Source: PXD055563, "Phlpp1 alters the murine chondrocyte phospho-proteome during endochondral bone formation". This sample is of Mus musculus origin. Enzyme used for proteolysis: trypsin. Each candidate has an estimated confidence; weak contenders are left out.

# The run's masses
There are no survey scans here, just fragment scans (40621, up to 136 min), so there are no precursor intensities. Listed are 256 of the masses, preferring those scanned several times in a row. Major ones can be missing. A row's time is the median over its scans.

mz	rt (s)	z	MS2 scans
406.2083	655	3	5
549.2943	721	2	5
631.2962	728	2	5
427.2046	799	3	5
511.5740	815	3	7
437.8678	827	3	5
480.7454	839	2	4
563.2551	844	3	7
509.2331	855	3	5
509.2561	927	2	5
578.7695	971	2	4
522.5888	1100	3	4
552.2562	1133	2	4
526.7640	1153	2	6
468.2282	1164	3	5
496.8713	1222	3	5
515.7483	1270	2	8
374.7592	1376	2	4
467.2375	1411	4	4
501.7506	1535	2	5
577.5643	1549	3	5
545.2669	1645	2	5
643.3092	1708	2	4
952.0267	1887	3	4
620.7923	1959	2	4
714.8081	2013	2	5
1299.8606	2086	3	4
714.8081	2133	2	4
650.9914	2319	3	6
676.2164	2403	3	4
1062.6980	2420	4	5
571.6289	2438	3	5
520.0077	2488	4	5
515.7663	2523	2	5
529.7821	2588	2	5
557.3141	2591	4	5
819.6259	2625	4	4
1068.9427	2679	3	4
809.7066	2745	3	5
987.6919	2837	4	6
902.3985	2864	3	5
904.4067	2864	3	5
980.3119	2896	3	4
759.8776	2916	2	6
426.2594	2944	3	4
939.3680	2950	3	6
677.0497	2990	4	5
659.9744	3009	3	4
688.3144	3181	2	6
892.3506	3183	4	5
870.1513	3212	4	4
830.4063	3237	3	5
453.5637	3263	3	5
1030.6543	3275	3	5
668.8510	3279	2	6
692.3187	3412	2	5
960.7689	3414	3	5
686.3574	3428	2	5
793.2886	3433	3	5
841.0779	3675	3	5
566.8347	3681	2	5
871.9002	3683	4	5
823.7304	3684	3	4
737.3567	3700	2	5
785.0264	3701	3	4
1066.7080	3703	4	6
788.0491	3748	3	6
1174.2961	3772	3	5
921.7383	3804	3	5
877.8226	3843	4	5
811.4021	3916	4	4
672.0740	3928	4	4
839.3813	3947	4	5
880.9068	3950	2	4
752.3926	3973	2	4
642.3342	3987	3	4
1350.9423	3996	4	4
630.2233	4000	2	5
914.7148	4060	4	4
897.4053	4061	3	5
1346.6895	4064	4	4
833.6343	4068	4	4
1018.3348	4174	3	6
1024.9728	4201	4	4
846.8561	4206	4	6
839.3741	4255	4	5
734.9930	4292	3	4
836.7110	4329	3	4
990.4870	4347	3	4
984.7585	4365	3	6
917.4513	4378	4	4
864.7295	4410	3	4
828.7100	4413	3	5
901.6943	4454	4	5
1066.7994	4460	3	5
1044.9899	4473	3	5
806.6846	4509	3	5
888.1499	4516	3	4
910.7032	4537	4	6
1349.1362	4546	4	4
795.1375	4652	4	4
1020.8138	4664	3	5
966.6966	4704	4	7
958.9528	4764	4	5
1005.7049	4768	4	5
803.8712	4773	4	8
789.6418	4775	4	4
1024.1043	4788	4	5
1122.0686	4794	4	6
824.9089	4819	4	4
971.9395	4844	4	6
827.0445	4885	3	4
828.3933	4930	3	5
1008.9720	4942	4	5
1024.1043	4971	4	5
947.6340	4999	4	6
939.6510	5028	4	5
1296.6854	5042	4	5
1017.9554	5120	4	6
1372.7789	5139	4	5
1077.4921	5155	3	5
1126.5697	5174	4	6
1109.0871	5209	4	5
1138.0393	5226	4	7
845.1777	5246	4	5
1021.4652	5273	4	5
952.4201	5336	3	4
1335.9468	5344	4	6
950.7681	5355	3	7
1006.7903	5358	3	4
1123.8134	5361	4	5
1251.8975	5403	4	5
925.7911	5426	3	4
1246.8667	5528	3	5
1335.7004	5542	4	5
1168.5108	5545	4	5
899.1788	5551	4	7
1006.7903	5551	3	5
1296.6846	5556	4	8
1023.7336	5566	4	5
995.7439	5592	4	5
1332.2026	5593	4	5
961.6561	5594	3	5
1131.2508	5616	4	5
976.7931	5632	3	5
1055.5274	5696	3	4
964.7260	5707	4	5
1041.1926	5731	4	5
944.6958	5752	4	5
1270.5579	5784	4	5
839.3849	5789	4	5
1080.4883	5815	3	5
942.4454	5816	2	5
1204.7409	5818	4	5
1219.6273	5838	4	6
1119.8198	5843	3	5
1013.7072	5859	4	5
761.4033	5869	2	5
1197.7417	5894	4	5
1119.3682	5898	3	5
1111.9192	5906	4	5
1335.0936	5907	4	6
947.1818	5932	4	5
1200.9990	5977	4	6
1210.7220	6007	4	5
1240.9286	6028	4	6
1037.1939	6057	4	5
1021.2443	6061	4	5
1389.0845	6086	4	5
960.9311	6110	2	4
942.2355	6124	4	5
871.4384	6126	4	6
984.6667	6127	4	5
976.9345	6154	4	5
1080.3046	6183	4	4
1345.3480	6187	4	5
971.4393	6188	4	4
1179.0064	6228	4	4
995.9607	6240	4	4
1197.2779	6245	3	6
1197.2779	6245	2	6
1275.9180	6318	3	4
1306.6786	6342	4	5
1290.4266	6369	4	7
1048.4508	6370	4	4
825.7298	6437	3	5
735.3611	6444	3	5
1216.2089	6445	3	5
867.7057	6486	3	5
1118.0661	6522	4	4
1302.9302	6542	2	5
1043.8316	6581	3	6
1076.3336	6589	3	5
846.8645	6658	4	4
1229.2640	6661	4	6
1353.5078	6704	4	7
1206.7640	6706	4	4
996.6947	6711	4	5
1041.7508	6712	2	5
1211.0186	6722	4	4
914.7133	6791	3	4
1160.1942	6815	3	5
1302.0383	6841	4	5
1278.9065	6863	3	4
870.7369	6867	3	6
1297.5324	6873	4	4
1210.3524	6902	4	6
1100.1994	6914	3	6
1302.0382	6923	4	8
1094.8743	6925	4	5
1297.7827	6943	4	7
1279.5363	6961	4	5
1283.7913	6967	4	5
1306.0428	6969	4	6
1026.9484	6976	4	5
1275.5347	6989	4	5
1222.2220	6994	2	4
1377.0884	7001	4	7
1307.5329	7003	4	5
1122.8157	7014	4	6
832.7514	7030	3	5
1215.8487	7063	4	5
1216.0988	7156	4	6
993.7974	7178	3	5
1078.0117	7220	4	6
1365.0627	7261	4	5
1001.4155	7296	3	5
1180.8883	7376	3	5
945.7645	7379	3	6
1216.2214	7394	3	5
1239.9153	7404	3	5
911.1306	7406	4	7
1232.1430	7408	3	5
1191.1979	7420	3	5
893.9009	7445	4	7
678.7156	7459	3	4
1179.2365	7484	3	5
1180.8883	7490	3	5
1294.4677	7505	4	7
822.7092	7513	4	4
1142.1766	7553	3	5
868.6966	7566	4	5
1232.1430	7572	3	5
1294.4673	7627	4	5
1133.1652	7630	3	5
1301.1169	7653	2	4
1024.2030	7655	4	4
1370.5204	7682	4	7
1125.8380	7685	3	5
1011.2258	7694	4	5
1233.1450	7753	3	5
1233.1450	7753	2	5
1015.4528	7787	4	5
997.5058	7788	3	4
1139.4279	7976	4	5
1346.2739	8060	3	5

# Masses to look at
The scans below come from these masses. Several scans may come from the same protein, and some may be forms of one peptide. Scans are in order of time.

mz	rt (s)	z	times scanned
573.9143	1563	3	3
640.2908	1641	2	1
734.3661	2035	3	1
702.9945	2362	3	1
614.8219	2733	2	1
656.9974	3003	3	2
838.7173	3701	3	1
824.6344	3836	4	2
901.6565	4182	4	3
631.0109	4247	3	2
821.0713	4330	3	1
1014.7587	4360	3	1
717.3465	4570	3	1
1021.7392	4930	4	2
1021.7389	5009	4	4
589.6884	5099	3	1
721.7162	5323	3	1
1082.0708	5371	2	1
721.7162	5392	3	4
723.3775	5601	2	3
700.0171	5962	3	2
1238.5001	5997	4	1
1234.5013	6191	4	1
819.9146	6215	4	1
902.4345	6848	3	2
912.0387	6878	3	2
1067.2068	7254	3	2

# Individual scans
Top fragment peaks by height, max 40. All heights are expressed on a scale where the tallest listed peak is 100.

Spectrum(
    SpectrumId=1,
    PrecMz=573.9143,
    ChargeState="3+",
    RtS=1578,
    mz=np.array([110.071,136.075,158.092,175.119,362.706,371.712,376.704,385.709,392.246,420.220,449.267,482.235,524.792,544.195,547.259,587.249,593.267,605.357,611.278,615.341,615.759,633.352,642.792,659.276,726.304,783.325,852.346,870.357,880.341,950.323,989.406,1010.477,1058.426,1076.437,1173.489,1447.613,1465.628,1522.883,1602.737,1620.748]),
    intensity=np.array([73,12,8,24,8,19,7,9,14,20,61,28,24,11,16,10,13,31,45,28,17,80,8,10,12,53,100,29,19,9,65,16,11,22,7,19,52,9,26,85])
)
Peptide call: [TMTpro]-SGPSHS[Phospho]GDESGYR
Estimated confidence: 99%
Ion assignments: 852.35: y8-H3PO4, 633.35: b4, 110.07: immonium H, 989.41: y9-H3PO4, 449.27: b2, 783.33: y7, 611.28: y5, 605.36: a4, 615.34: b4-H2O, 482.24: y4, 175.12: y1, 1076.44: y10-H3PO4, 420.22: b6-H3PO4²⁺, 615.76: y12-H3PO4²⁺, 392.25: b1, 593.27: y5-H2O, 726.30: y6, 136.08: immonium Y, 544.20: y9²⁺, 587.25: y11-H3PO4²⁺, 950.32: y8, 385.71: b5²⁺, 158.09: y1-NH3, 642.79: b11-H3PO4²⁺, 1173.49: y11-H3PO4, 376.70: b5-H2O²⁺

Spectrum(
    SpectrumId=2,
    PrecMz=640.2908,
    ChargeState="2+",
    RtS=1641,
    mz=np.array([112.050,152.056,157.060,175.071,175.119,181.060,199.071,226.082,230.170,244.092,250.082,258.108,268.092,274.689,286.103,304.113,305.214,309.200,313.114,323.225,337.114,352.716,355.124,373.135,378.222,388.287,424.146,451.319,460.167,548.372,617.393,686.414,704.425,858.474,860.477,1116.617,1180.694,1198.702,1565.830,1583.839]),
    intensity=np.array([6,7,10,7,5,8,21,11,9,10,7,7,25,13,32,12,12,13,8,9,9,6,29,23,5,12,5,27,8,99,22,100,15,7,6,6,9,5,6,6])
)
Peptide call: [Acetyl]-SSSSSSS[Phospho]PK[TMTpro]
Estimated confidence: 98%
Ion assignments: 548.37: y2, 286.10: b3-H2O, 451.32: y1, 373.14: b4-H2O, 617.39: y3-H3PO4, 199.07: b2-H2O, 704.43: y4-H3PO4, 305.21: cleaved tag, 304.11: b3, 157.06: internal SS-H2O, 460.17: b5-H2O, 175.07: internal SS, 352.72: y4-H3PO4²⁺

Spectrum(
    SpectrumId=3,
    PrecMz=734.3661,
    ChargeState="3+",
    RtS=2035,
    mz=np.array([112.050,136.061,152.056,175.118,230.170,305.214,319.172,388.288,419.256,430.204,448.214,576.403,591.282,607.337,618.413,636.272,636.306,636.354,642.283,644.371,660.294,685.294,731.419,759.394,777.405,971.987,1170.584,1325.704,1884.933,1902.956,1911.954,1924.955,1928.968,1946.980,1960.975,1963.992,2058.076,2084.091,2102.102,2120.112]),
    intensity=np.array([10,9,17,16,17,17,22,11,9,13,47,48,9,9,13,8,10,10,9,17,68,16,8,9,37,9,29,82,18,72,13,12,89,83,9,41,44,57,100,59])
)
Peptide call: [TMTpro]-NTSTS[Phospho]PHK[TMTpro]PDEGSR
Estimated confidence: 70%
Other candidates: [TMTpro]-NTST[Phospho]SPHK[TMTpro]PDEGSR (prob. 20%)
Ion assignments under the best match: 660.29: y6, 448.21: y4, 777.41: b5-H3PO4, 319.17: y3, 305.21: cleaved tag, 175.12: y1, 430.20: y4-H2O, 419.26: b1, 607.34: b3, 642.28: y6-H2O

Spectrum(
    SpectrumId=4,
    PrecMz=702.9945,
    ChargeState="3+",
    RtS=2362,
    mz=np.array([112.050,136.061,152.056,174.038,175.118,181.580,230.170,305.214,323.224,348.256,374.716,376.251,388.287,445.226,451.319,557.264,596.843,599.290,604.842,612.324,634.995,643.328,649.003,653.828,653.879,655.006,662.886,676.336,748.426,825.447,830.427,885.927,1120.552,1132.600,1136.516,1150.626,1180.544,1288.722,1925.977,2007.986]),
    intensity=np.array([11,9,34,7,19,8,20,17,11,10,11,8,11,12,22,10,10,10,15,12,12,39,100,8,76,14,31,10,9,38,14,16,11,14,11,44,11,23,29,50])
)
Peptide call: [TMTpro]-ARTDS[Phospho]TSDGRPAWM[Oxidation]R
Estimated confidence: 55%
Other candidates: [TMTpro]-ARTDSTS[Phospho]DGRPAWM[Oxidation]R (prob. 20%); [TMTpro]-ARTDST[Phospho]SDGRPAWM[Oxidation]R (prob. 10%)
Ion assignments under the best match: 825.45: y7-CH4SO, 175.12: y1, 305.21: cleaved tag, 612.32: y5-CH4SO, 445.23: y7²⁺, 374.72: b4²⁺, 1120.55: b8-H3PO4, 348.26: a1, 748.43: b4, 376.25: b1

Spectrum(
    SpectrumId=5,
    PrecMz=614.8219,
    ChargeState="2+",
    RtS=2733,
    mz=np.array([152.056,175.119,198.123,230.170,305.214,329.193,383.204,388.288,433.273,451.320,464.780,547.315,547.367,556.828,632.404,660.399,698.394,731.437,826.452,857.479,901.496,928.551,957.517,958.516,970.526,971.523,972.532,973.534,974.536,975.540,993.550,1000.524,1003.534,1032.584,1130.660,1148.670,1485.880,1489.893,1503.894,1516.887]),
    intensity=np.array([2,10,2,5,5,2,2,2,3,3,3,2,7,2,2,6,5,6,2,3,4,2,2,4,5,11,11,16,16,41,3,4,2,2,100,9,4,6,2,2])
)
Peptide call: [TMTpro]-QGGLAGS[Phospho]VR
Estimated confidence: 90%
Ion assignments: 175.12: y1, 660.40: b4, 731.44: b5, 698.39: y8-H3PO4, 305.21: cleaved tag, 433.27: b1, 857.48: b7-H3PO4, 547.32: b3, 632.40: a4

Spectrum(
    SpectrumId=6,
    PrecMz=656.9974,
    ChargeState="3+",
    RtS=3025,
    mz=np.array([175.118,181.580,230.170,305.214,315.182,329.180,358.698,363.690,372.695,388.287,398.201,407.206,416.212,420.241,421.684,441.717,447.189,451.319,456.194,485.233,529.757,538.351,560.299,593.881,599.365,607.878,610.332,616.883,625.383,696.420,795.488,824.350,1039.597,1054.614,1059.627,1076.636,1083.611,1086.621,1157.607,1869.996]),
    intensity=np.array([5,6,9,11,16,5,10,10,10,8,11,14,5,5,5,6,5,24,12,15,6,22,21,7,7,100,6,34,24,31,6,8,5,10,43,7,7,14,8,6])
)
Peptide call: [TMTpro]-DAS[Phospho]PSSSSAVASSK[TMTpro]
Estimated confidence: 99%
Ion assignments: 696.42: y4, 625.38: y3, 451.32: y1, 538.35: y2, 560.30: b3-H3PO4, 305.21: cleaved tag, 824.35: b5-H2O, 795.49: y5, 329.18: internal SAVA, 420.24: b1

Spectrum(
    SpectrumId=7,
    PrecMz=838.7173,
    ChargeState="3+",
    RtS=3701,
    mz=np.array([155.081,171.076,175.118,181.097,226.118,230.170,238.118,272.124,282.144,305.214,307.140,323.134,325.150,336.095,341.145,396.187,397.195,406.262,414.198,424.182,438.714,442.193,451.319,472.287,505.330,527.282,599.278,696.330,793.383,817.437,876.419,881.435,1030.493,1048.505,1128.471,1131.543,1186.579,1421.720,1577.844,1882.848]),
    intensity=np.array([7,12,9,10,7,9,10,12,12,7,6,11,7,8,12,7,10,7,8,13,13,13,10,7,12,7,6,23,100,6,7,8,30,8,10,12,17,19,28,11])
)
Peptide call: no reliable match

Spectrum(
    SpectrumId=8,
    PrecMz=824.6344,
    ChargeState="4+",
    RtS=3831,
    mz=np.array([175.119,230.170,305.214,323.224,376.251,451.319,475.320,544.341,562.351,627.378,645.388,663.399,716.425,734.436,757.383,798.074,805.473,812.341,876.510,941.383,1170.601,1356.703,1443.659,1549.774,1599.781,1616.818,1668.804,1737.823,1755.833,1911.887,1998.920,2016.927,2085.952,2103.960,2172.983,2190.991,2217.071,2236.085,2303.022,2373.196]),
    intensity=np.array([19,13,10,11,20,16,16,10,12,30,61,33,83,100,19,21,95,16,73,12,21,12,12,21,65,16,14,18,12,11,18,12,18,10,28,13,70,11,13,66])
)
Peptide call: [TMTpro]-AVSTAAAMSSSSSSS[Phospho]PK[TMTpro]EETYEEDR
Estimated confidence: 85%
Other candidates: [TMTpro]-AVSTAAAMSSSSSS[Phospho]SPK[TMTpro]EETYEEDR (prob. 5%)
Ion assignments under the best match: 734.44: b5, 805.47: b6, 716.43: b5-H2O, 876.51: b7, 1599.78: y10, 645.39: b4-H2O, 663.40: b4, 376.25: b1, 175.12: y1, 812.34: y6, 475.32: b2, 1668.80: y11-H3PO4, 2190.99: y17-H3PO4, 562.35: b3, 941.38: y7, 2016.93: y15-H3PO4, 1755.83: y12-H3PO4, 544.34: b3-H2O, 305.21: cleaved tag, 2103.96: y16-H3PO4

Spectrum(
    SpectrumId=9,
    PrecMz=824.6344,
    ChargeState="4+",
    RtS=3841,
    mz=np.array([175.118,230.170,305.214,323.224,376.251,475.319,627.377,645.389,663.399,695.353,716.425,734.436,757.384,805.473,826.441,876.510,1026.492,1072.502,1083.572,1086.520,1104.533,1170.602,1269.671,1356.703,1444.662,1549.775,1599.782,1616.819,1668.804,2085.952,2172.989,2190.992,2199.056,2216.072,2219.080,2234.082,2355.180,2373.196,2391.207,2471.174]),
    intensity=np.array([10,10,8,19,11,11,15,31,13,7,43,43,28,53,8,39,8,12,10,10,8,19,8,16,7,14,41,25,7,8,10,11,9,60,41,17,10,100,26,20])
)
The same precursor as scan 8 and at about the same time. Recurring here: scan 8's b1, b2, b4, b5, b6, b7, y1 and y10.
Peptide call: [TMTpro]-AVSTAAAMSSSSSSS[Phospho]PK[TMTpro]EETYEEDR
Estimated confidence: 65%
Ion assignments: 805.47: b6, 734.44: b5, 716.43: b5-H2O, 1599.78: y10, 876.51: b7, 645.39: b4-H2O, 663.40: b4, 475.32: b2, 2190.99: y17-H3PO4, 376.25: b1, 175.12: y1, 305.21: cleaved tag, 1668.80: y11-H3PO4

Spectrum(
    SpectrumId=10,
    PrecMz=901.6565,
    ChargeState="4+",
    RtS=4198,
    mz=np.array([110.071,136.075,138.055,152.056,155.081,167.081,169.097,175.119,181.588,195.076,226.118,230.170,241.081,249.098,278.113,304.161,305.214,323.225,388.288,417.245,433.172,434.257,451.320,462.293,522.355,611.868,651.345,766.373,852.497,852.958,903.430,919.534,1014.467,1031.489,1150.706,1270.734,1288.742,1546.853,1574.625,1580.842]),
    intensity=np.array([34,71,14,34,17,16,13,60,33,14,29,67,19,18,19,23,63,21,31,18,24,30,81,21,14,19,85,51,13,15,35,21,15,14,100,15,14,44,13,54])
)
Peptide call: [TMTpro]-K[TMTpro]EGINPGYDDYADS[Phospho]DEDQHDAYLER
Estimated confidence: 75%
Other candidates: [TMTpro]-K[TMTpro]EGINPGY[Phospho]DDYADSDEDQHDAYLER (prob. 5%); [TMTpro]-K[TMTpro]EGINPGYDDY[Phospho]ADSDEDQHDAYLER (prob. 5%)
Ion assignments under the best match: 1150.71: b5, 651.35: y5, 136.08: immonium Y, 305.21: cleaved tag, 175.12: y1, 766.37: y6, 903.43: y7, 110.07: immonium H, 433.17: internal PGYD, 304.16: y2, 462.29: b3²⁺, 417.25: y3, 155.08: internal PG, 1014.47: y8-NH3, 1031.49: y8, 1574.63: y13-H3PO4

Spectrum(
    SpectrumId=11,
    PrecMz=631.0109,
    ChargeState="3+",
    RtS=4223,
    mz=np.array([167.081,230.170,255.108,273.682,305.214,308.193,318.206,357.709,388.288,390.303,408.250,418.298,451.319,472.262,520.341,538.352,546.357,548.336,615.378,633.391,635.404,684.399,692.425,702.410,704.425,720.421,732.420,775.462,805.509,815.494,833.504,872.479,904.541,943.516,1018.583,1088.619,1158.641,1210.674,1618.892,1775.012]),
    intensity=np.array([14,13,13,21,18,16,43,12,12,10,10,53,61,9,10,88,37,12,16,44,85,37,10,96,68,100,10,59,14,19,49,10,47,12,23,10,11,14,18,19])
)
Peptide call: [TMTpro]-IQSSLANAS[Phospho]PSK[TMTpro]
Estimated confidence: 99%
Ion assignments: 720.42: b4, 702.41: b4-H2O, 538.35: y2, 635.40: y3, 704.43: y4-H3PO4, 451.32: y1, 775.46: y5-H3PO4, 418.30: b1, 833.50: b5, 904.54: b6, 633.39: b3, 318.21: y3²⁺, 546.36: b2, 1018.58: b7, 815.49: b5-H2O, 305.21: cleaved tag, 615.38: b3-H2O, 805.51: a5, 1158.64: b9-H3PO4, 692.43: a4, 390.30: a1, 520.34: y2-H2O

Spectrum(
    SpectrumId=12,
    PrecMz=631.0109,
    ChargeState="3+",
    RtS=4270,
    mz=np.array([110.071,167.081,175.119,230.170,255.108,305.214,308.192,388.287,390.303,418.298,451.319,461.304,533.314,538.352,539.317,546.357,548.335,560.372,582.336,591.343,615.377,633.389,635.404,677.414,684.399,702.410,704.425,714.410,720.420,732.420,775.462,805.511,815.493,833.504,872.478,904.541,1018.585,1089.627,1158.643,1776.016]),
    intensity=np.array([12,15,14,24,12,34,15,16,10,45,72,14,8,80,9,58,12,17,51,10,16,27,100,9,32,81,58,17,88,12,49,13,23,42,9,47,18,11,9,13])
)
Same precursor as scan 11. Shared peaks include scan 11's b3, b4, b5, b6, b7, y1, y2 and y3.
Peptide call: [TMTpro]-IQSSLANAS[Phospho]PSK[TMTpro]
Estimated confidence: 99%
Ion assignments: 635.40: y3, 720.42: b4, 702.41: b4-H2O, 538.35: y2, 451.32: y1, 546.36: b2, 704.43: y4-H3PO4, 775.46: y5-H3PO4, 904.54: b6, 418.30: b1, 833.50: b5, 305.21: cleaved tag, 633.39: b3, 815.49: b5-H2O, 1018.59: b7, 615.38: b3-H2O, 805.51: a5, 1089.63: b8, 390.30: a1, 1158.64: b9-H3PO4

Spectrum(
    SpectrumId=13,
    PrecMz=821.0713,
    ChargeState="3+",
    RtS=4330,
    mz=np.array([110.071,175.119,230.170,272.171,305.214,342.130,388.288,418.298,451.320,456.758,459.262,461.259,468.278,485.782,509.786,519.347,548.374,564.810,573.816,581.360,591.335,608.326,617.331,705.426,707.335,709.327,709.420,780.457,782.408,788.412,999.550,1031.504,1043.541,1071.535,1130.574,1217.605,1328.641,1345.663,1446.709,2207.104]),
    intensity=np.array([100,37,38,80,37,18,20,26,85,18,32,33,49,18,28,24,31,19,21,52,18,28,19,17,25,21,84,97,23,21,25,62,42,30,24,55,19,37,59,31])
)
Peptide call: [TMTpro]-YLQAHTQSVYNYHLS[Phospho]PR
Estimated confidence: 99%
Ion assignments: 110.07: immonium H, 780.46: b4, 709.42: b3, 272.17: y2, 1031.50: y8-H3PO4, 1446.71: y12-H3PO4, 1217.61: y10-H3PO4, 581.36: b2, 468.28: b1, 305.21: cleaved tag, 1345.66: y11-H3PO4, 175.12: y1, 459.26: b5²⁺, 608.33: b8-H2O²⁺, 509.79: b6²⁺, 1130.57: y9-H3PO4, 788.41: precursor-H3PO4³⁺, 573.82: b7²⁺, 564.81: b7-H2O²⁺, 617.33: b8²⁺, 591.34: y5-H3PO4

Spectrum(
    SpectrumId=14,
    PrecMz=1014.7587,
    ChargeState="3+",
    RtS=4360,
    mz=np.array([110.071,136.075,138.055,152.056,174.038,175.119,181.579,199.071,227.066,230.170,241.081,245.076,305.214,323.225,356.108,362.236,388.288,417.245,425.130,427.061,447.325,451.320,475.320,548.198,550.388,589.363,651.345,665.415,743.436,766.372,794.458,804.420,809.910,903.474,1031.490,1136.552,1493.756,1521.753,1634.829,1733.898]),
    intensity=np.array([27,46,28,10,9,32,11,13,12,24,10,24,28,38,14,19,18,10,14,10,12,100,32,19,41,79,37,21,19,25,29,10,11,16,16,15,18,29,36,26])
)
Peptide call: [TMTpro]-GINPGYDDYADS[Phospho]DEDQHDAYLER
Estimated confidence: 50%
Other candidates: [TMTpro]-GINPGYDDY[Phospho]ADSDEDQHDAYLER (prob. 35%)
Ion assignments under the best match: 589.36: b3, 136.08: immonium Y, 651.35: y5, 475.32: b2, 175.12: y1, 305.21: cleaved tag, 110.07: immonium H, 766.37: y6, 548.20: internal PGYDD, 362.24: b1, 743.44: b5, 1031.49: y8, 1136.55: b8, 447.33: a2, 417.25: y3

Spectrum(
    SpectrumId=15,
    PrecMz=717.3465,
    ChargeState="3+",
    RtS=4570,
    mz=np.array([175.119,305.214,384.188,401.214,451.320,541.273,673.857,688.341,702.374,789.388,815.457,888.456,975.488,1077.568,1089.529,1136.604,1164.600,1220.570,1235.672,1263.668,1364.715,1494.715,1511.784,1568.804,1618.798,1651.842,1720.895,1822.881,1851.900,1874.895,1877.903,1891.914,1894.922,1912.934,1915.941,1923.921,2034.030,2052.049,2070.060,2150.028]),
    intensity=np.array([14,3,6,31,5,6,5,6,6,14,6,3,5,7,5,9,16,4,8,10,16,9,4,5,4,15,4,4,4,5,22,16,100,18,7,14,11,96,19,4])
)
Peptide call: [TMTpro]-EREIMNSVTFGT[Phospho]PER
Estimated confidence: 99%
Ion assignments: 401.21: y3, 1364.72: b9, 1164.60: b7, 1651.84: b12-H3PO4, 175.12: y1, 789.39: y7-H3PO4, 1263.67: b8, 1136.60: a7, 1235.67: a8, 1077.57: b6, 688.34: y6-H3PO4, 541.27: y5-H3PO4, 384.19: y3-NH3, 702.37: b3-NH3, 815.46: b4-NH3, 975.49: y9-H3PO4, 1089.53: y10-H3PO4, 1568.80: b11, 673.86: b9-H2O²⁺, 1618.80: y14-H3PO4, 1220.57: y11-H3PO4, 2150.03: precursor, 1511.78: b10, 888.46: y8-H3PO4, 305.21: cleaved tag

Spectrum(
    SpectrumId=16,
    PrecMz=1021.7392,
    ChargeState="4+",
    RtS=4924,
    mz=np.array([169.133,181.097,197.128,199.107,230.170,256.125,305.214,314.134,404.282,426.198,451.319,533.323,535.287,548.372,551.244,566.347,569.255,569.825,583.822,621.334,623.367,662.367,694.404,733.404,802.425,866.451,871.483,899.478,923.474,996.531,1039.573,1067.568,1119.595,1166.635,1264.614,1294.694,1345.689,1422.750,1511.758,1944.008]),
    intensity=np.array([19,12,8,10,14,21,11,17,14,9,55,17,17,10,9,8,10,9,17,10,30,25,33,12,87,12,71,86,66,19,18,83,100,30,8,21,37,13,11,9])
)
Peptide call: [TMTpro]-VEEAS[Phospho]PPAVQQPTDPAS[Phospho]PTVATTPEPVGGDAGDK[TMTpro]
Estimated confidence: 60%
Other candidates: [TMTpro]-VEEAS[Phospho]PPAVQQPTDPASPTVATT[Phospho]PEPVGGDAGDK[TMTpro] (prob. 20%); [TMTpro]-VEEAS[Phospho]PPAVQQPT[Phospho]DPASPTVATTPEPVGGDAGDK[TMTpro] (prob. 5%); [TMTpro]-VEEAS[Phospho]PPAVQQPTDPASPT[Phospho]VATTPEPVGGDAGDK[TMTpro] (prob. 5%)
Ion assignments under the best match: 1119.60: y9, 802.43: b5-H3PO4, 899.48: b6-H3PO4, 1067.57: b8-H3PO4, 923.47: y7, 451.32: y1, 1345.69: y11, 694.40: y4, 623.37: y3, 1166.64: b9-H3PO4, 662.37: b3, 1294.69: b10-H3PO4, 996.53: b7-H3PO4, 169.13: internal PV-CO, 314.13: internal PTD, 533.32: b2, 404.28: b1, 1422.75: b11-H3PO4, 866.45: y6, 733.40: b4, 181.10: internal PT-H2O, 305.21: cleaved tag, 621.33: internal PPAVQQ, 199.11: internal PT, 426.20: internal PVGGD, 566.35: y2, 1264.61: b9, 197.13: internal PV

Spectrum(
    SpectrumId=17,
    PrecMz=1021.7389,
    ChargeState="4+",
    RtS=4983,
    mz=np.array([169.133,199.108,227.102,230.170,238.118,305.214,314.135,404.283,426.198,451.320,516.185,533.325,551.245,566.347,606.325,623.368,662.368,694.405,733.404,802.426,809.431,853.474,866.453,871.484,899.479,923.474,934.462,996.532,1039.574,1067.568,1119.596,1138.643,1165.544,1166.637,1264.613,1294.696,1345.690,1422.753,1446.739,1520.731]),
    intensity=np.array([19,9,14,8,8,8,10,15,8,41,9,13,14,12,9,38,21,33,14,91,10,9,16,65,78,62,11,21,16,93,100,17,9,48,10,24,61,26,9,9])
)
Peptide call: [TMTpro]-VEEAS[Phospho]PPAVQQPTDPAS[Phospho]PTVATTPEPVGGDAGDK[TMTpro]
Estimated confidence: 70%
Other candidates: [TMTpro]-VEEAS[Phospho]PPAVQQPT[Phospho]DPASPTVATTPEPVGGDAGDK[TMTpro] (prob. 10%); [TMTpro]-VEEAS[Phospho]PPAVQQPTDPASPT[Phospho]VATTPEPVGGDAGDK[TMTpro] (prob. 10%); [TMTpro]-VEEAS[Phospho]PPAVQQPTDPASPTVATT[Phospho]PEPVGGDAGDK[TMTpro] (prob. 5%)
Ion assignments under the best match: 1119.60: y9, 1067.57: b8-H3PO4, 802.43: b5-H3PO4, 899.48: b6-H3PO4, 923.47: y7, 1345.69: y11, 1166.64: b9-H3PO4, 451.32: y1, 623.37: y3, 694.41: y4, 1422.75: b11-H3PO4, 1294.70: b10-H3PO4, 662.37: b3, 996.53: b7-H3PO4, 866.45: y6, 404.28: b1, 227.10: internal PE, 733.40: b4, 533.33: b2, 566.35: y2, 809.43: y5, 1264.61: b9, 314.14: internal PTD, 1165.54: b8, 199.11: internal PT, 1520.73: b11, 1446.74: y12, 426.20: internal PVGGD, 305.21: cleaved tag

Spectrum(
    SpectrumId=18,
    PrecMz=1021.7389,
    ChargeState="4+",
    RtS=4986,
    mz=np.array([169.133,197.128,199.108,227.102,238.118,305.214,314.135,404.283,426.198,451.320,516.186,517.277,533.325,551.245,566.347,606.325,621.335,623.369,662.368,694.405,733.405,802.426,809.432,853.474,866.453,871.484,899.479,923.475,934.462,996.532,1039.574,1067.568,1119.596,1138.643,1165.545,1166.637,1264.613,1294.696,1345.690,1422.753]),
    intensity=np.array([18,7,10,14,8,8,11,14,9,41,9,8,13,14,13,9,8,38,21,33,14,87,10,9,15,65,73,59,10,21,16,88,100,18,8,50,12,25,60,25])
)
Peptide call: [TMTpro]-VEEAS[Phospho]PPAVQQPTDPAS[Phospho]PTVATTPEPVGGDAGDK[TMTpro]
Estimated confidence: 60%
Other candidates: [TMTpro]-VEEAS[Phospho]PPAVQQPTDPASPTVATT[Phospho]PEPVGGDAGDK[TMTpro] (prob. 20%); [TMTpro]-VEEAS[Phospho]PPAVQQPT[Phospho]DPASPTVATTPEPVGGDAGDK[TMTpro] (prob. 5%); [TMTpro]-VEEAS[Phospho]PPAVQQPTDPASPT[Phospho]VATTPEPVGGDAGDK[TMTpro] (prob. 5%)
Ion assignments under the best match: 1119.60: y9, 1067.57: b8-H3PO4, 802.43: b5-H3PO4, 899.48: b6-H3PO4, 1345.69: y11, 923.48: y7, 1166.64: b9-H3PO4, 451.32: y1, 623.37: y3, 694.41: y4, 1294.70: b10-H3PO4, 1422.75: b11-H3PO4, 662.37: b3, 996.53: b7-H3PO4, 169.13: internal PV-CO, 866.45: y6, 227.10: internal PE, 733.41: b4, 404.28: b1, 533.33: b2, 566.35: y2, 1264.61: b9, 314.14: internal PTD, 199.11: internal PT, 809.43: y5, 426.20: internal PVGGD, 305.21: cleaved tag, 1165.55: b8, 621.34: internal PPAVQQ, 197.13: internal PV

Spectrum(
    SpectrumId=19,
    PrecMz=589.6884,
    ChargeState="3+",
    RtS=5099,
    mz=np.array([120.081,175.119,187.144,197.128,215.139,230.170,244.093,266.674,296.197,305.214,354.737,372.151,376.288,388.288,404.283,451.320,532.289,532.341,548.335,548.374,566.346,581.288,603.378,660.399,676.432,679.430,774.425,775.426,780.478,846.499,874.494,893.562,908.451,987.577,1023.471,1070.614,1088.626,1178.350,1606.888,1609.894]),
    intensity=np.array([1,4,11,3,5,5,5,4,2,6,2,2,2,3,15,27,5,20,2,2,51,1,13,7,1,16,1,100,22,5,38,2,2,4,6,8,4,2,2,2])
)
Peptide call: [TMTpro]-VQAGDVITIDK[TMTpro]
Estimated confidence: 99%
Ion assignments: 775.43: b5, 566.35: y2, 874.49: b6, 451.32: y1, 780.48: y4, 532.34: b2, 679.43: y3, 404.28: b1, 603.38: b3, 187.14: internal IT-CO, 1070.61: b8-H2O, 660.40: b4, 305.21: cleaved tag, 244.09: internal AGD, 215.14: internal IT, 846.50: a6, 1088.63: b8, 987.58: b7, 197.13: internal IT-H2O, 893.56: y5, 376.29: a1, 372.15: internal QAGD, 548.34: y2-H2O

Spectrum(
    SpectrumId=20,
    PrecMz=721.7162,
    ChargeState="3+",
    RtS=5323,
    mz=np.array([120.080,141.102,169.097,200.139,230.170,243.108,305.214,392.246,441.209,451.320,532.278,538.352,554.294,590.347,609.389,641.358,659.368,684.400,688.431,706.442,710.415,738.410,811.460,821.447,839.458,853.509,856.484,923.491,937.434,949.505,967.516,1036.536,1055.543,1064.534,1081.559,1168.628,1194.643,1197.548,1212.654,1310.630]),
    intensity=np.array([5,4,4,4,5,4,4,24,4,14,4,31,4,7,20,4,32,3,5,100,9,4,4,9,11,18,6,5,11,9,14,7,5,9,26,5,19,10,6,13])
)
Peptide call: [TMTpro]-SPTS[Phospho]PTQNLFPASK[TMTpro]
Estimated confidence: 95%
Ion assignments: 706.44: y4, 659.37: b4-H3PO4, 538.35: y2, 392.25: b1, 609.39: y3, 853.51: y5, 451.32: y1, 1310.63: b9, 937.43: b6-H2O, 1197.55: b8, 590.35: b3, 1212.65: b9-H3PO4, 120.08: immonium F, 688.43: y4-H2O, 141.10: internal PA-CO, 305.21: cleaved tag, 243.11: internal QN, 554.29: internal PTQNL, 738.41: y11-H3PO4²⁺, 169.10: internal PA, 441.21: internal PTQN

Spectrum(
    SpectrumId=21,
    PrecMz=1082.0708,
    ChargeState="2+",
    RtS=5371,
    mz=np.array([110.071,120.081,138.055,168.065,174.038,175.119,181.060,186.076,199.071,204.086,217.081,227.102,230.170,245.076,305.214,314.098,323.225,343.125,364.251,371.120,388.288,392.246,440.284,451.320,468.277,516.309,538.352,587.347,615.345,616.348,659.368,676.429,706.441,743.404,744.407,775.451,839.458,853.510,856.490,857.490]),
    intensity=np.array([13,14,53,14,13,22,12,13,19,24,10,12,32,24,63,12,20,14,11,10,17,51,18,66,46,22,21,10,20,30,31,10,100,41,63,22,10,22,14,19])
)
The same neutral mass as scan 20, at another charge. Recurring here: that scan's b1, y1, y2, y4 and y5.
Peptide call: [TMTpro]-SPTS[Phospho]PTQNLFPASK[TMTpro]
Estimated confidence: 75%
Other candidates: [TMTpro]-SPT[Phospho]SPTQNLFPASK[TMTpro] (prob. 15%)
Ion assignments under the best match: 706.44: y4, 451.32: y1, 305.21: cleaved tag, 392.25: b1, 659.37: b4-H3PO4, 853.51: y5, 538.35: y2, 120.08: immonium F, 364.25: a1

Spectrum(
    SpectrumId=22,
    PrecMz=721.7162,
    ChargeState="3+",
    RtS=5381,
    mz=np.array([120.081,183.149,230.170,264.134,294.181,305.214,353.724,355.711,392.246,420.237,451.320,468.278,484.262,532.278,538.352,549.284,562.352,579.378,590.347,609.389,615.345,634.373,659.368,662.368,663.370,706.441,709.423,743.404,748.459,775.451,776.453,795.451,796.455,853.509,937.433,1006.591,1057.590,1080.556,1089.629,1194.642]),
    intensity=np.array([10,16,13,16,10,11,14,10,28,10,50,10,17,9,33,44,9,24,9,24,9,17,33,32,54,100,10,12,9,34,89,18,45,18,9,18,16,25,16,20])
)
Same precursor as scan 20. The peaks in common include scan 20's b1, b3, y1, y2, y3, y4 and y5.
Peptide call: [TMTpro]-SPTS[Phospho]PTQNLFPASK[TMTpro]
Estimated confidence: 98%
Ion assignments: 706.44: y4, 451.32: y1, 538.35: y2, 659.37: b4-H3PO4, 392.25: b1, 609.39: y3, 853.51: y5, 353.72: y4²⁺, 305.21: cleaved tag, 120.08: immonium F, 937.43: b6-H2O, 562.35: a3, 590.35: b3

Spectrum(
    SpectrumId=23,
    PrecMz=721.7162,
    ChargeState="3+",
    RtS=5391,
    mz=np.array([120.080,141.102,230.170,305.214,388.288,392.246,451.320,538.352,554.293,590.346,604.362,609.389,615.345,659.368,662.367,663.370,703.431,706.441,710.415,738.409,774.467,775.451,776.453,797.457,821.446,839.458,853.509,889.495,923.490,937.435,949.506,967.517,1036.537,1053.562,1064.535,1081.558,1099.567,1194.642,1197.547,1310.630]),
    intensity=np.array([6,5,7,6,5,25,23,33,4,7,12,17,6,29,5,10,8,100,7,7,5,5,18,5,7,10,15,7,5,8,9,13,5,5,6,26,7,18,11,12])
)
Same precursor as scan 20. The peaks in common include that scan's b3, b8, b9, y1, y2, y3, y4 and y5.
Peptide call: [TMTpro]-SPTS[Phospho]PTQNLFPASK[TMTpro]
Estimated confidence: 95%
Ion assignments: 706.44: y4, 538.35: y2, 659.37: b4-H3PO4, 392.25: b1, 451.32: y1, 609.39: y3, 853.51: y5, 1310.63: b9, 1197.55: b8, 937.44: b6-H2O, 1099.57: b8-H3PO4, 590.35: b3, 738.41: y11-H3PO4²⁺, 305.21: cleaved tag, 120.08: immonium F, 554.29: internal PTQNL

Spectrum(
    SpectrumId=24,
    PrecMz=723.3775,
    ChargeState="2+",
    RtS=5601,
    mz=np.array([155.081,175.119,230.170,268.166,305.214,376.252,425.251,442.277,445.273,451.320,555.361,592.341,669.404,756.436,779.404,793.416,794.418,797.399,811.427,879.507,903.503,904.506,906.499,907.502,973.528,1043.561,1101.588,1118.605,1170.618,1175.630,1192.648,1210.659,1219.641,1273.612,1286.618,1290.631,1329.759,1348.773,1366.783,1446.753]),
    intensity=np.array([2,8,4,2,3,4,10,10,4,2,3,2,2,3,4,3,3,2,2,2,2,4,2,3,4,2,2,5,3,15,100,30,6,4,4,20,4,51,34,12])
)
Peptide call: [TMTpro]-AS[Phospho]FSNLPGLR
Estimated confidence: 90%
Ion assignments: 425.25: y4-NH3, 442.28: y4, 175.12: y1, 376.25: b1, 445.27: b2-H3PO4, 305.21: cleaved tag, 555.36: y5, 756.44: y7, 793.42: b5-H3PO4, 903.50: y8, 592.34: b3-H3PO4, 906.50: b6-H3PO4, 669.40: y6

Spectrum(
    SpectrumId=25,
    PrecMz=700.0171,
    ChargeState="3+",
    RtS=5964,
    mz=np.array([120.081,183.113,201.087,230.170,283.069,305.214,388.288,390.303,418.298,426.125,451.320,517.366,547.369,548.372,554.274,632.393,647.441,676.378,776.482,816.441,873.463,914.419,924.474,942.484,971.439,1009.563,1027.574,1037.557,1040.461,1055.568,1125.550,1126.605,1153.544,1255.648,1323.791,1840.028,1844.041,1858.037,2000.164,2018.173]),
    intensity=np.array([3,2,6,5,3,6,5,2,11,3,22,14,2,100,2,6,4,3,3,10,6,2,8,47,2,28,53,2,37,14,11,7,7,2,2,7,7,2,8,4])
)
Peptide call: [TMTpro]-LVDS[Phospho]DGS[Phospho]LAEVPK[TMTpro]
Estimated confidence: 99%
Ion assignments: 548.37: y2, 1040.46: b7-H3PO4, 451.32: y1, 517.37: b2, 418.30: b1, 816.44: b5-H3PO4, 1153.54: b8-H3PO4, 873.46: b6-H3PO4, 305.21: cleaved tag, 632.39: b3, 201.09: internal AE, 647.44: y3, 776.48: y4, 914.42: b5, 971.44: b6, 390.30: a1

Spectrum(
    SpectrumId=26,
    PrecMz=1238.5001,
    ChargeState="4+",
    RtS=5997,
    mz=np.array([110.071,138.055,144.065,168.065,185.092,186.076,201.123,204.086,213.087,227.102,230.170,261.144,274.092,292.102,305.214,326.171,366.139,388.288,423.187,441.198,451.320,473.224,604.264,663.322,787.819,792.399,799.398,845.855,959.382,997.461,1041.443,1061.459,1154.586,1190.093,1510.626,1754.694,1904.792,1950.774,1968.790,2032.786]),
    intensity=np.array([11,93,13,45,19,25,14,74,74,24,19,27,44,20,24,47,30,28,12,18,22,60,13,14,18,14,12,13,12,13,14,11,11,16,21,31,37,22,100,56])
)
Peptide call: [TMTpro]-FSEMM[Oxidation]DHM[Oxidation]GGDEDVDLPEVDGADDDSQDS[Phospho]DDEK[TMTpro]MPDLE
Estimated confidence: 30%
Other candidates: [TMTpro]-FSEMM[Oxidation]DHM[Oxidation]GGDEDVDLPEVDGADDDS[Phospho]QDSDDEK[TMTpro]MPDLE (prob. 25%)
Ion assignments under the best match: 1968.79: b15-CH4SO, 473.22: y4, 2032.79: b15, 1754.69: b13-CH4SO, 261.14: y2, 305.21: cleaved tag, 1510.63: b11-CH4SO, 787.82: b11²⁺, 997.46: b6-CH4SO, 604.26: y5, 959.38: b14²⁺, 799.40: b4, 1061.46: b6, 110.07: immonium H

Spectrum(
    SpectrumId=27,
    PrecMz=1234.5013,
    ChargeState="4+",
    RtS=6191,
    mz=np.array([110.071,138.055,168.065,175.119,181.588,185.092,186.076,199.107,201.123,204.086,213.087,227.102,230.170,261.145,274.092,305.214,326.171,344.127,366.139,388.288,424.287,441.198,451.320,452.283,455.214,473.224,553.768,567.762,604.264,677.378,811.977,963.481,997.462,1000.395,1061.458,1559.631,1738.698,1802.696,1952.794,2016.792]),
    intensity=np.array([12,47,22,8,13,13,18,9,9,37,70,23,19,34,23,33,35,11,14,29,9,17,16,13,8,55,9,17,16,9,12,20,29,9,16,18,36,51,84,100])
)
Peptide call: [TMTpro]-FSEM[Oxidation]MDHMGGDEDVDLPEVDGADDDSQDS[Phospho]DDEK[TMTpro]MPDLE
Estimated confidence: 25%
Other candidates: [TMTpro]-FSEM[Oxidation]MDHMGGDEDVDLPEVDGADDDS[Phospho]QDSDDEK[TMTpro]MPDLE (prob. 20%); [TMTpro]-FSEMM[Oxidation]DHMGGDEDVDLPEVDGADDDS[Phospho]QDSDDEK[TMTpro]MPDLE (prob. 10%)
Ion assignments under the best match: 2016.79: b15, 1952.79: b15-CH4SO, 473.22: y4, 1802.70: b13, 1738.70: b13-CH4SO, 326.17: internal DLP, 261.15: y2, 305.21: cleaved tag, 997.46: b6-CH4SO, 441.20: internal PEVD, 1061.46: b6, 604.26: y5, 452.28: b1, 110.07: immonium H, 344.13: internal MPD, 677.38: internal DEK[TMTpro], 424.29: a1, 455.21: y4-H2O

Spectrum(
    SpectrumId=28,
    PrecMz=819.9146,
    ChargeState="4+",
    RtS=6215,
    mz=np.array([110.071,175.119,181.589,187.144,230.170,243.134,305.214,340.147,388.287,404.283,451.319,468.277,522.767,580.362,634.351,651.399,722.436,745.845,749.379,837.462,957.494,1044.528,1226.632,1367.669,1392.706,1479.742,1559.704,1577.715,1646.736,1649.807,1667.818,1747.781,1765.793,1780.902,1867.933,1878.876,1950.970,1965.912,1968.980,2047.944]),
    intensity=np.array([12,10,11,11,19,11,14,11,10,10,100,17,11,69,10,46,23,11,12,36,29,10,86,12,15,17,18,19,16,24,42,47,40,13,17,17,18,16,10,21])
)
Peptide call: [TMTpro]-VVSHDDSLS[Phospho]PSSSTLSTLELDAAEK[TMTpro]
Estimated confidence: 90%
Ion assignments: 451.32: y1, 1226.63: b9-H3PO4, 580.36: y2, 651.40: y3, 1765.79: b14-H2O, 837.46: y5, 957.49: b6, 722.44: y4, 1577.72: b12-H2O, 1878.88: b15-H2O, 1965.91: b16-H2O, 305.21: cleaved tag, 110.07: immonium H, 749.38: b12-H3PO4²⁺, 243.13: internal LE, 745.85: b11-H2O²⁺, 522.77: b7²⁺, 1044.53: b7, 404.28: b1

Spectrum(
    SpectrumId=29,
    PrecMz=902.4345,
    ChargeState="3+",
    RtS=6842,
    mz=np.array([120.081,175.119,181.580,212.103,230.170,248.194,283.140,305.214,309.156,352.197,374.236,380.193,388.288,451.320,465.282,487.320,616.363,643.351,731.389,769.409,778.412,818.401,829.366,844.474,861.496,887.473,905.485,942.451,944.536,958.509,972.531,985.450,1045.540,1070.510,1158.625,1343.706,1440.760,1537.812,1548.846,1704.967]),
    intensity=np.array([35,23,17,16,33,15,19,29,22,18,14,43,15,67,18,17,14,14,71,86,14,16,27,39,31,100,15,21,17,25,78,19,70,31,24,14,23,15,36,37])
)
Peptide call: [TMTpro]-S[Phospho]IEDLQPPNALSAPFTNS[Phospho]LAR
Estimated confidence: 65%
Other candidates: [TMTpro]-S[Phospho]IEDLQPPNALSAPFT[Phospho]NSLAR (prob. 30%)
Ion assignments under the best match: 887.47: y8-H3PO4, 769.41: y15-H3PO4²⁺, 972.53: b6-H3PO4, 731.39: b4-H3PO4, 1045.54: y10-H3PO4, 380.19: internal PPNA, 844.47: b5-H3PO4, 120.08: immonium F, 1070.51: b6, 305.21: cleaved tag, 829.37: b4, 958.51: y9-H3PO4, 1158.63: y11-H3PO4, 1440.76: y14-H3PO4, 175.12: y1, 309.16: internal PPN, 942.45: b5, 283.14: internal PNA, 985.45: y8, 487.32: b2-H3PO4, 818.40: y15²⁺, 212.10: internal PN, 1537.81: y15-H3PO4, 1343.71: y13-H3PO4, 643.35: y6-H3PO4, 616.36: b3-H3PO4

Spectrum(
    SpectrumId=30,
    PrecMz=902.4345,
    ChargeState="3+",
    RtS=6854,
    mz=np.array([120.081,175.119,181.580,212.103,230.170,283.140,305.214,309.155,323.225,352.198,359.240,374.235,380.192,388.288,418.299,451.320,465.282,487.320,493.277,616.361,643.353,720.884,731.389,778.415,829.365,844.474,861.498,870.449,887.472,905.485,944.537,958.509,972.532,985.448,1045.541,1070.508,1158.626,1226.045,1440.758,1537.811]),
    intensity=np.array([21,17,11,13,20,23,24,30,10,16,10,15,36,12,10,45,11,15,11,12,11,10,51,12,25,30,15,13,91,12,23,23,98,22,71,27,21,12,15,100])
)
Peptide call: [TMTpro]-S[Phospho]IEDLQPPNALSAPFTNS[Phospho]LAR
Estimated confidence: 70%
Other candidates: [TMTpro]-S[Phospho]IEDLQPPNALSAPFT[Phospho]NSLAR (prob. 30%)
Ion assignments under the best match: 1537.81: y15-H3PO4, 972.53: b6-H3PO4, 887.47: y8-H3PO4, 1045.54: y10-H3PO4, 731.39: b4-H3PO4, 380.19: internal PPNA, 309.16: internal PPN, 844.47: b5-H3PO4, 1070.51: b6, 829.37: b4, 305.21: cleaved tag, 283.14: internal PNA, 958.51: y9-H3PO4, 985.45: y8, 120.08: immonium F, 1158.63: y11-H3PO4, 175.12: y1, 487.32: b2-H3PO4, 1440.76: y14-H3PO4, 212.10: internal PN, 616.36: b3-H3PO4, 643.35: y6-H3PO4, 493.28: internal PPNAL, 359.24: y3, 720.88: y14-H3PO4²⁺

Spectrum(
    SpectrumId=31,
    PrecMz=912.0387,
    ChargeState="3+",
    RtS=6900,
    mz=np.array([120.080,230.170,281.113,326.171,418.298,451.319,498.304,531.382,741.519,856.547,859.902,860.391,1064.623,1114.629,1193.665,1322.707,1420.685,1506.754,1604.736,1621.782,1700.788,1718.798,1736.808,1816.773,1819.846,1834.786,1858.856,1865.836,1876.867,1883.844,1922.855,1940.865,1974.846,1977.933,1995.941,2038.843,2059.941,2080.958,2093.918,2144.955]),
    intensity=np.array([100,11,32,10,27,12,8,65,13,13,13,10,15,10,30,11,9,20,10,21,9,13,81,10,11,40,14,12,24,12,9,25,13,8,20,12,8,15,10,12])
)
Peptide call: [TMTpro]-K[TMTpro]EES[Phospho]EES[Phospho]DDDM[Oxidation]GFGLFD
Estimated confidence: 99%
Ion assignments: 120.08: immonium F, 1834.79: b10-H3PO4, 281.11: y2, 1193.67: b5-H3PO4, 1064.62: b4-H3PO4, 2038.84: b12-H3PO4, 1322.71: b6-H3PO4, 1604.74: b8-H3PO4, 860.39: b9-H3PO4²⁺, 1420.69: b6, 498.30: b3²⁺

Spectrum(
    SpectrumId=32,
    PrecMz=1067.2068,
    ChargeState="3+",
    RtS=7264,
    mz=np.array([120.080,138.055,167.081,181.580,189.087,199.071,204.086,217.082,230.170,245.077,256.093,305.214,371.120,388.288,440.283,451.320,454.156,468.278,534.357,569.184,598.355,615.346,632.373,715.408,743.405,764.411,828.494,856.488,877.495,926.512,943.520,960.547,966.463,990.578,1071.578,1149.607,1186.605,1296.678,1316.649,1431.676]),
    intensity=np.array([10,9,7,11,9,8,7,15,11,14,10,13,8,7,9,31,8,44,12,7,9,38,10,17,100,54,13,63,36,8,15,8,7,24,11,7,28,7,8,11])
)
Peptide call: [TMTpro]-GSSLDILSSLNSPALFGDQDT[Phospho]VM[Oxidation]K[TMTpro]
Estimated confidence: 15%
Other candidates: [TMTpro]-GSSLDILSSLNS[Phospho]PALFGDQDTVM[Oxidation]K[TMTpro] (prob. 15%); [TMTpro]-GSSLDILS[Phospho]SLNSPALFGDQDTVM[Oxidation]K[TMTpro] (prob. 15%); [TMTpro]-GSSLDILSS[Phospho]LNSPALFGDQDTVM[Oxidation]K[TMTpro] (prob. 10%)
Ion assignments under the best match: 764.41: b5, 877.50: b6, 451.32: y1, 990.58: b7, 305.21: cleaved tag, 534.36: y2-CH4SO, 120.08: immonium F, 598.36: y2

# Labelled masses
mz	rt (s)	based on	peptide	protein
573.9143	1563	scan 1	[TMTpro]-SGPSHS[Phospho]GDESGYR	Pphln1
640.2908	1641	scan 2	[Acetyl]-SSSSSSS[Phospho]PK[TMTpro]	Hnrnpll
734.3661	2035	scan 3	[TMTpro]-NTSTS[Phospho]PHK[TMTpro]PDEGSR (site uncertain)	Sox6
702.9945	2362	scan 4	[TMTpro]-ARTDS[Phospho]TSDGRPAWM[Oxidation]R (site uncertain)	Dync1h1
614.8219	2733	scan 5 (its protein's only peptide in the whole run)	[TMTpro]-QGGLAGS[Phospho]VR	Cavin3 (rests on one peptide)
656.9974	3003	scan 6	[TMTpro]-DAS[Phospho]PSSSSAVASSK[TMTpro]	Pphln1
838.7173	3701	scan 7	unknown	-
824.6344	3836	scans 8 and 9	[TMTpro]-AVSTAAAMSSSSSSS[Phospho]PK[TMTpro]EETYEEDR (site uncertain)	Hnrnpll
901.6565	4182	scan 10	[TMTpro]-K[TMTpro]EGINPGYDDYADS[Phospho]DEDQHDAYLER (site uncertain)	Ssrp1
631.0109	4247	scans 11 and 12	[TMTpro]-IQSSLANAS[Phospho]PSK[TMTpro]	Obi1
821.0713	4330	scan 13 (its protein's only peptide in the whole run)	[TMTpro]-YLQAHTQSVYNYHLS[Phospho]PR	Erf (rests on one peptide)
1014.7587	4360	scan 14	[TMTpro]-GINPGYDDYADS[Phospho]DEDQHDAYLER (site uncertain)	Ssrp1
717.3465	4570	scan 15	[TMTpro]-EREIMNSVTFGT[Phospho]PER	Sox6
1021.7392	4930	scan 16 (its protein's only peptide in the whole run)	[TMTpro]-VEEAS[Phospho]PPAVQQPTDPAS[Phospho]PTVATTPEPVGGDAGDK[TMTpro] (site uncertain)	Dnmt3a (rests on one peptide)
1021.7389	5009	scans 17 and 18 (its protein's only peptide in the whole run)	[TMTpro]-VEEAS[Phospho]PPAVQQPTDPAS[Phospho]PTVATTPEPVGGDAGDK[TMTpro] (site uncertain)	Dnmt3a (rests on one peptide)
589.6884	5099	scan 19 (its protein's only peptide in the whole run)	[TMTpro]-VQAGDVITIDK[TMTpro]	Ruvbl2 (rests on one peptide)
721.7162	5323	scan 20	[TMTpro]-SPTS[Phospho]PTQNLFPASK[TMTpro]	Sox6
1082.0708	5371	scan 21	[TMTpro]-SPTS[Phospho]PTQNLFPASK[TMTpro] (site uncertain)	Sox6
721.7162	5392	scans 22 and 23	[TMTpro]-SPTS[Phospho]PTQNLFPASK[TMTpro]	Sox6
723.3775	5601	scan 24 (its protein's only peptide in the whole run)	[TMTpro]-AS[Phospho]FSNLPGLR	Gpsm2 (rests on one peptide)
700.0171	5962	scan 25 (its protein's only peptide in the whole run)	[TMTpro]-LVDS[Phospho]DGS[Phospho]LAEVPK[TMTpro]	Steap3 (rests on one peptide)
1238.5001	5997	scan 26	[TMTpro]-FSEMM[Oxidation]DHM[Oxidation]GGDEDVDLPEVDGADDDSQDS[Phospho]DDEK[TMTpro]MPDLE (only a guess)	Ptges3, if the peptide is right
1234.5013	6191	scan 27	[TMTpro]-FSEM[Oxidation]MDHMGGDEDVDLPEVDGADDDSQDS[Phospho]DDEK[TMTpro]MPDLE (only a guess)	Ptges3, if the peptide is right
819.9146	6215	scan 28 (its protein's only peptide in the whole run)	[TMTpro]-VVSHDDSLS[Phospho]PSSSTLSTLELDAAEK[TMTpro]	Mrtfb (rests on one peptide)
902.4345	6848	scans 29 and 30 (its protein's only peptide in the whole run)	[TMTpro]-S[Phospho]IEDLQPPNALSAPFTNS[Phospho]LAR (site uncertain)	Fmnl3 (rests on one peptide)
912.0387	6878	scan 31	[TMTpro]-K[TMTpro]EES[Phospho]EES[Phospho]DDDM[Oxidation]GFGLFD	Rplp2
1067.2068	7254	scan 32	[TMTpro]-GSSLDILSSLNSPALFGDQDT[Phospho]VM[Oxidation]K[TMTpro] (only a guess)	Sox6, if the peptide is right

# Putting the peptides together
- Scans 1 and 6: 2 peptides of Periphilin-1 (Pphln1, Q8K2H1). These scans cover residues 87-99 and 217-230 of its 381 residues.
- Scans 2 and 8: 2 peptides of RRM domain-containing protein (Hnrnpll, Q3UXJ3). These scans cover residues 86-110 of its 244 residues. Scan 9 may belong here too.
- Scans 3, 15, 20, 21, 22 and 23: 3 peptides of Transcription factor SOX-6 (Sox6, P40645). These scans cover residues 94-122 and 439-452 of its 827 residues. Scan 32 may belong here too.
- Scans 10 and 14: 2 peptides of FACT complex subunit SSRP1 (Ssrp1, Q08943). These scans cover residues 431-455 of its 708 residues.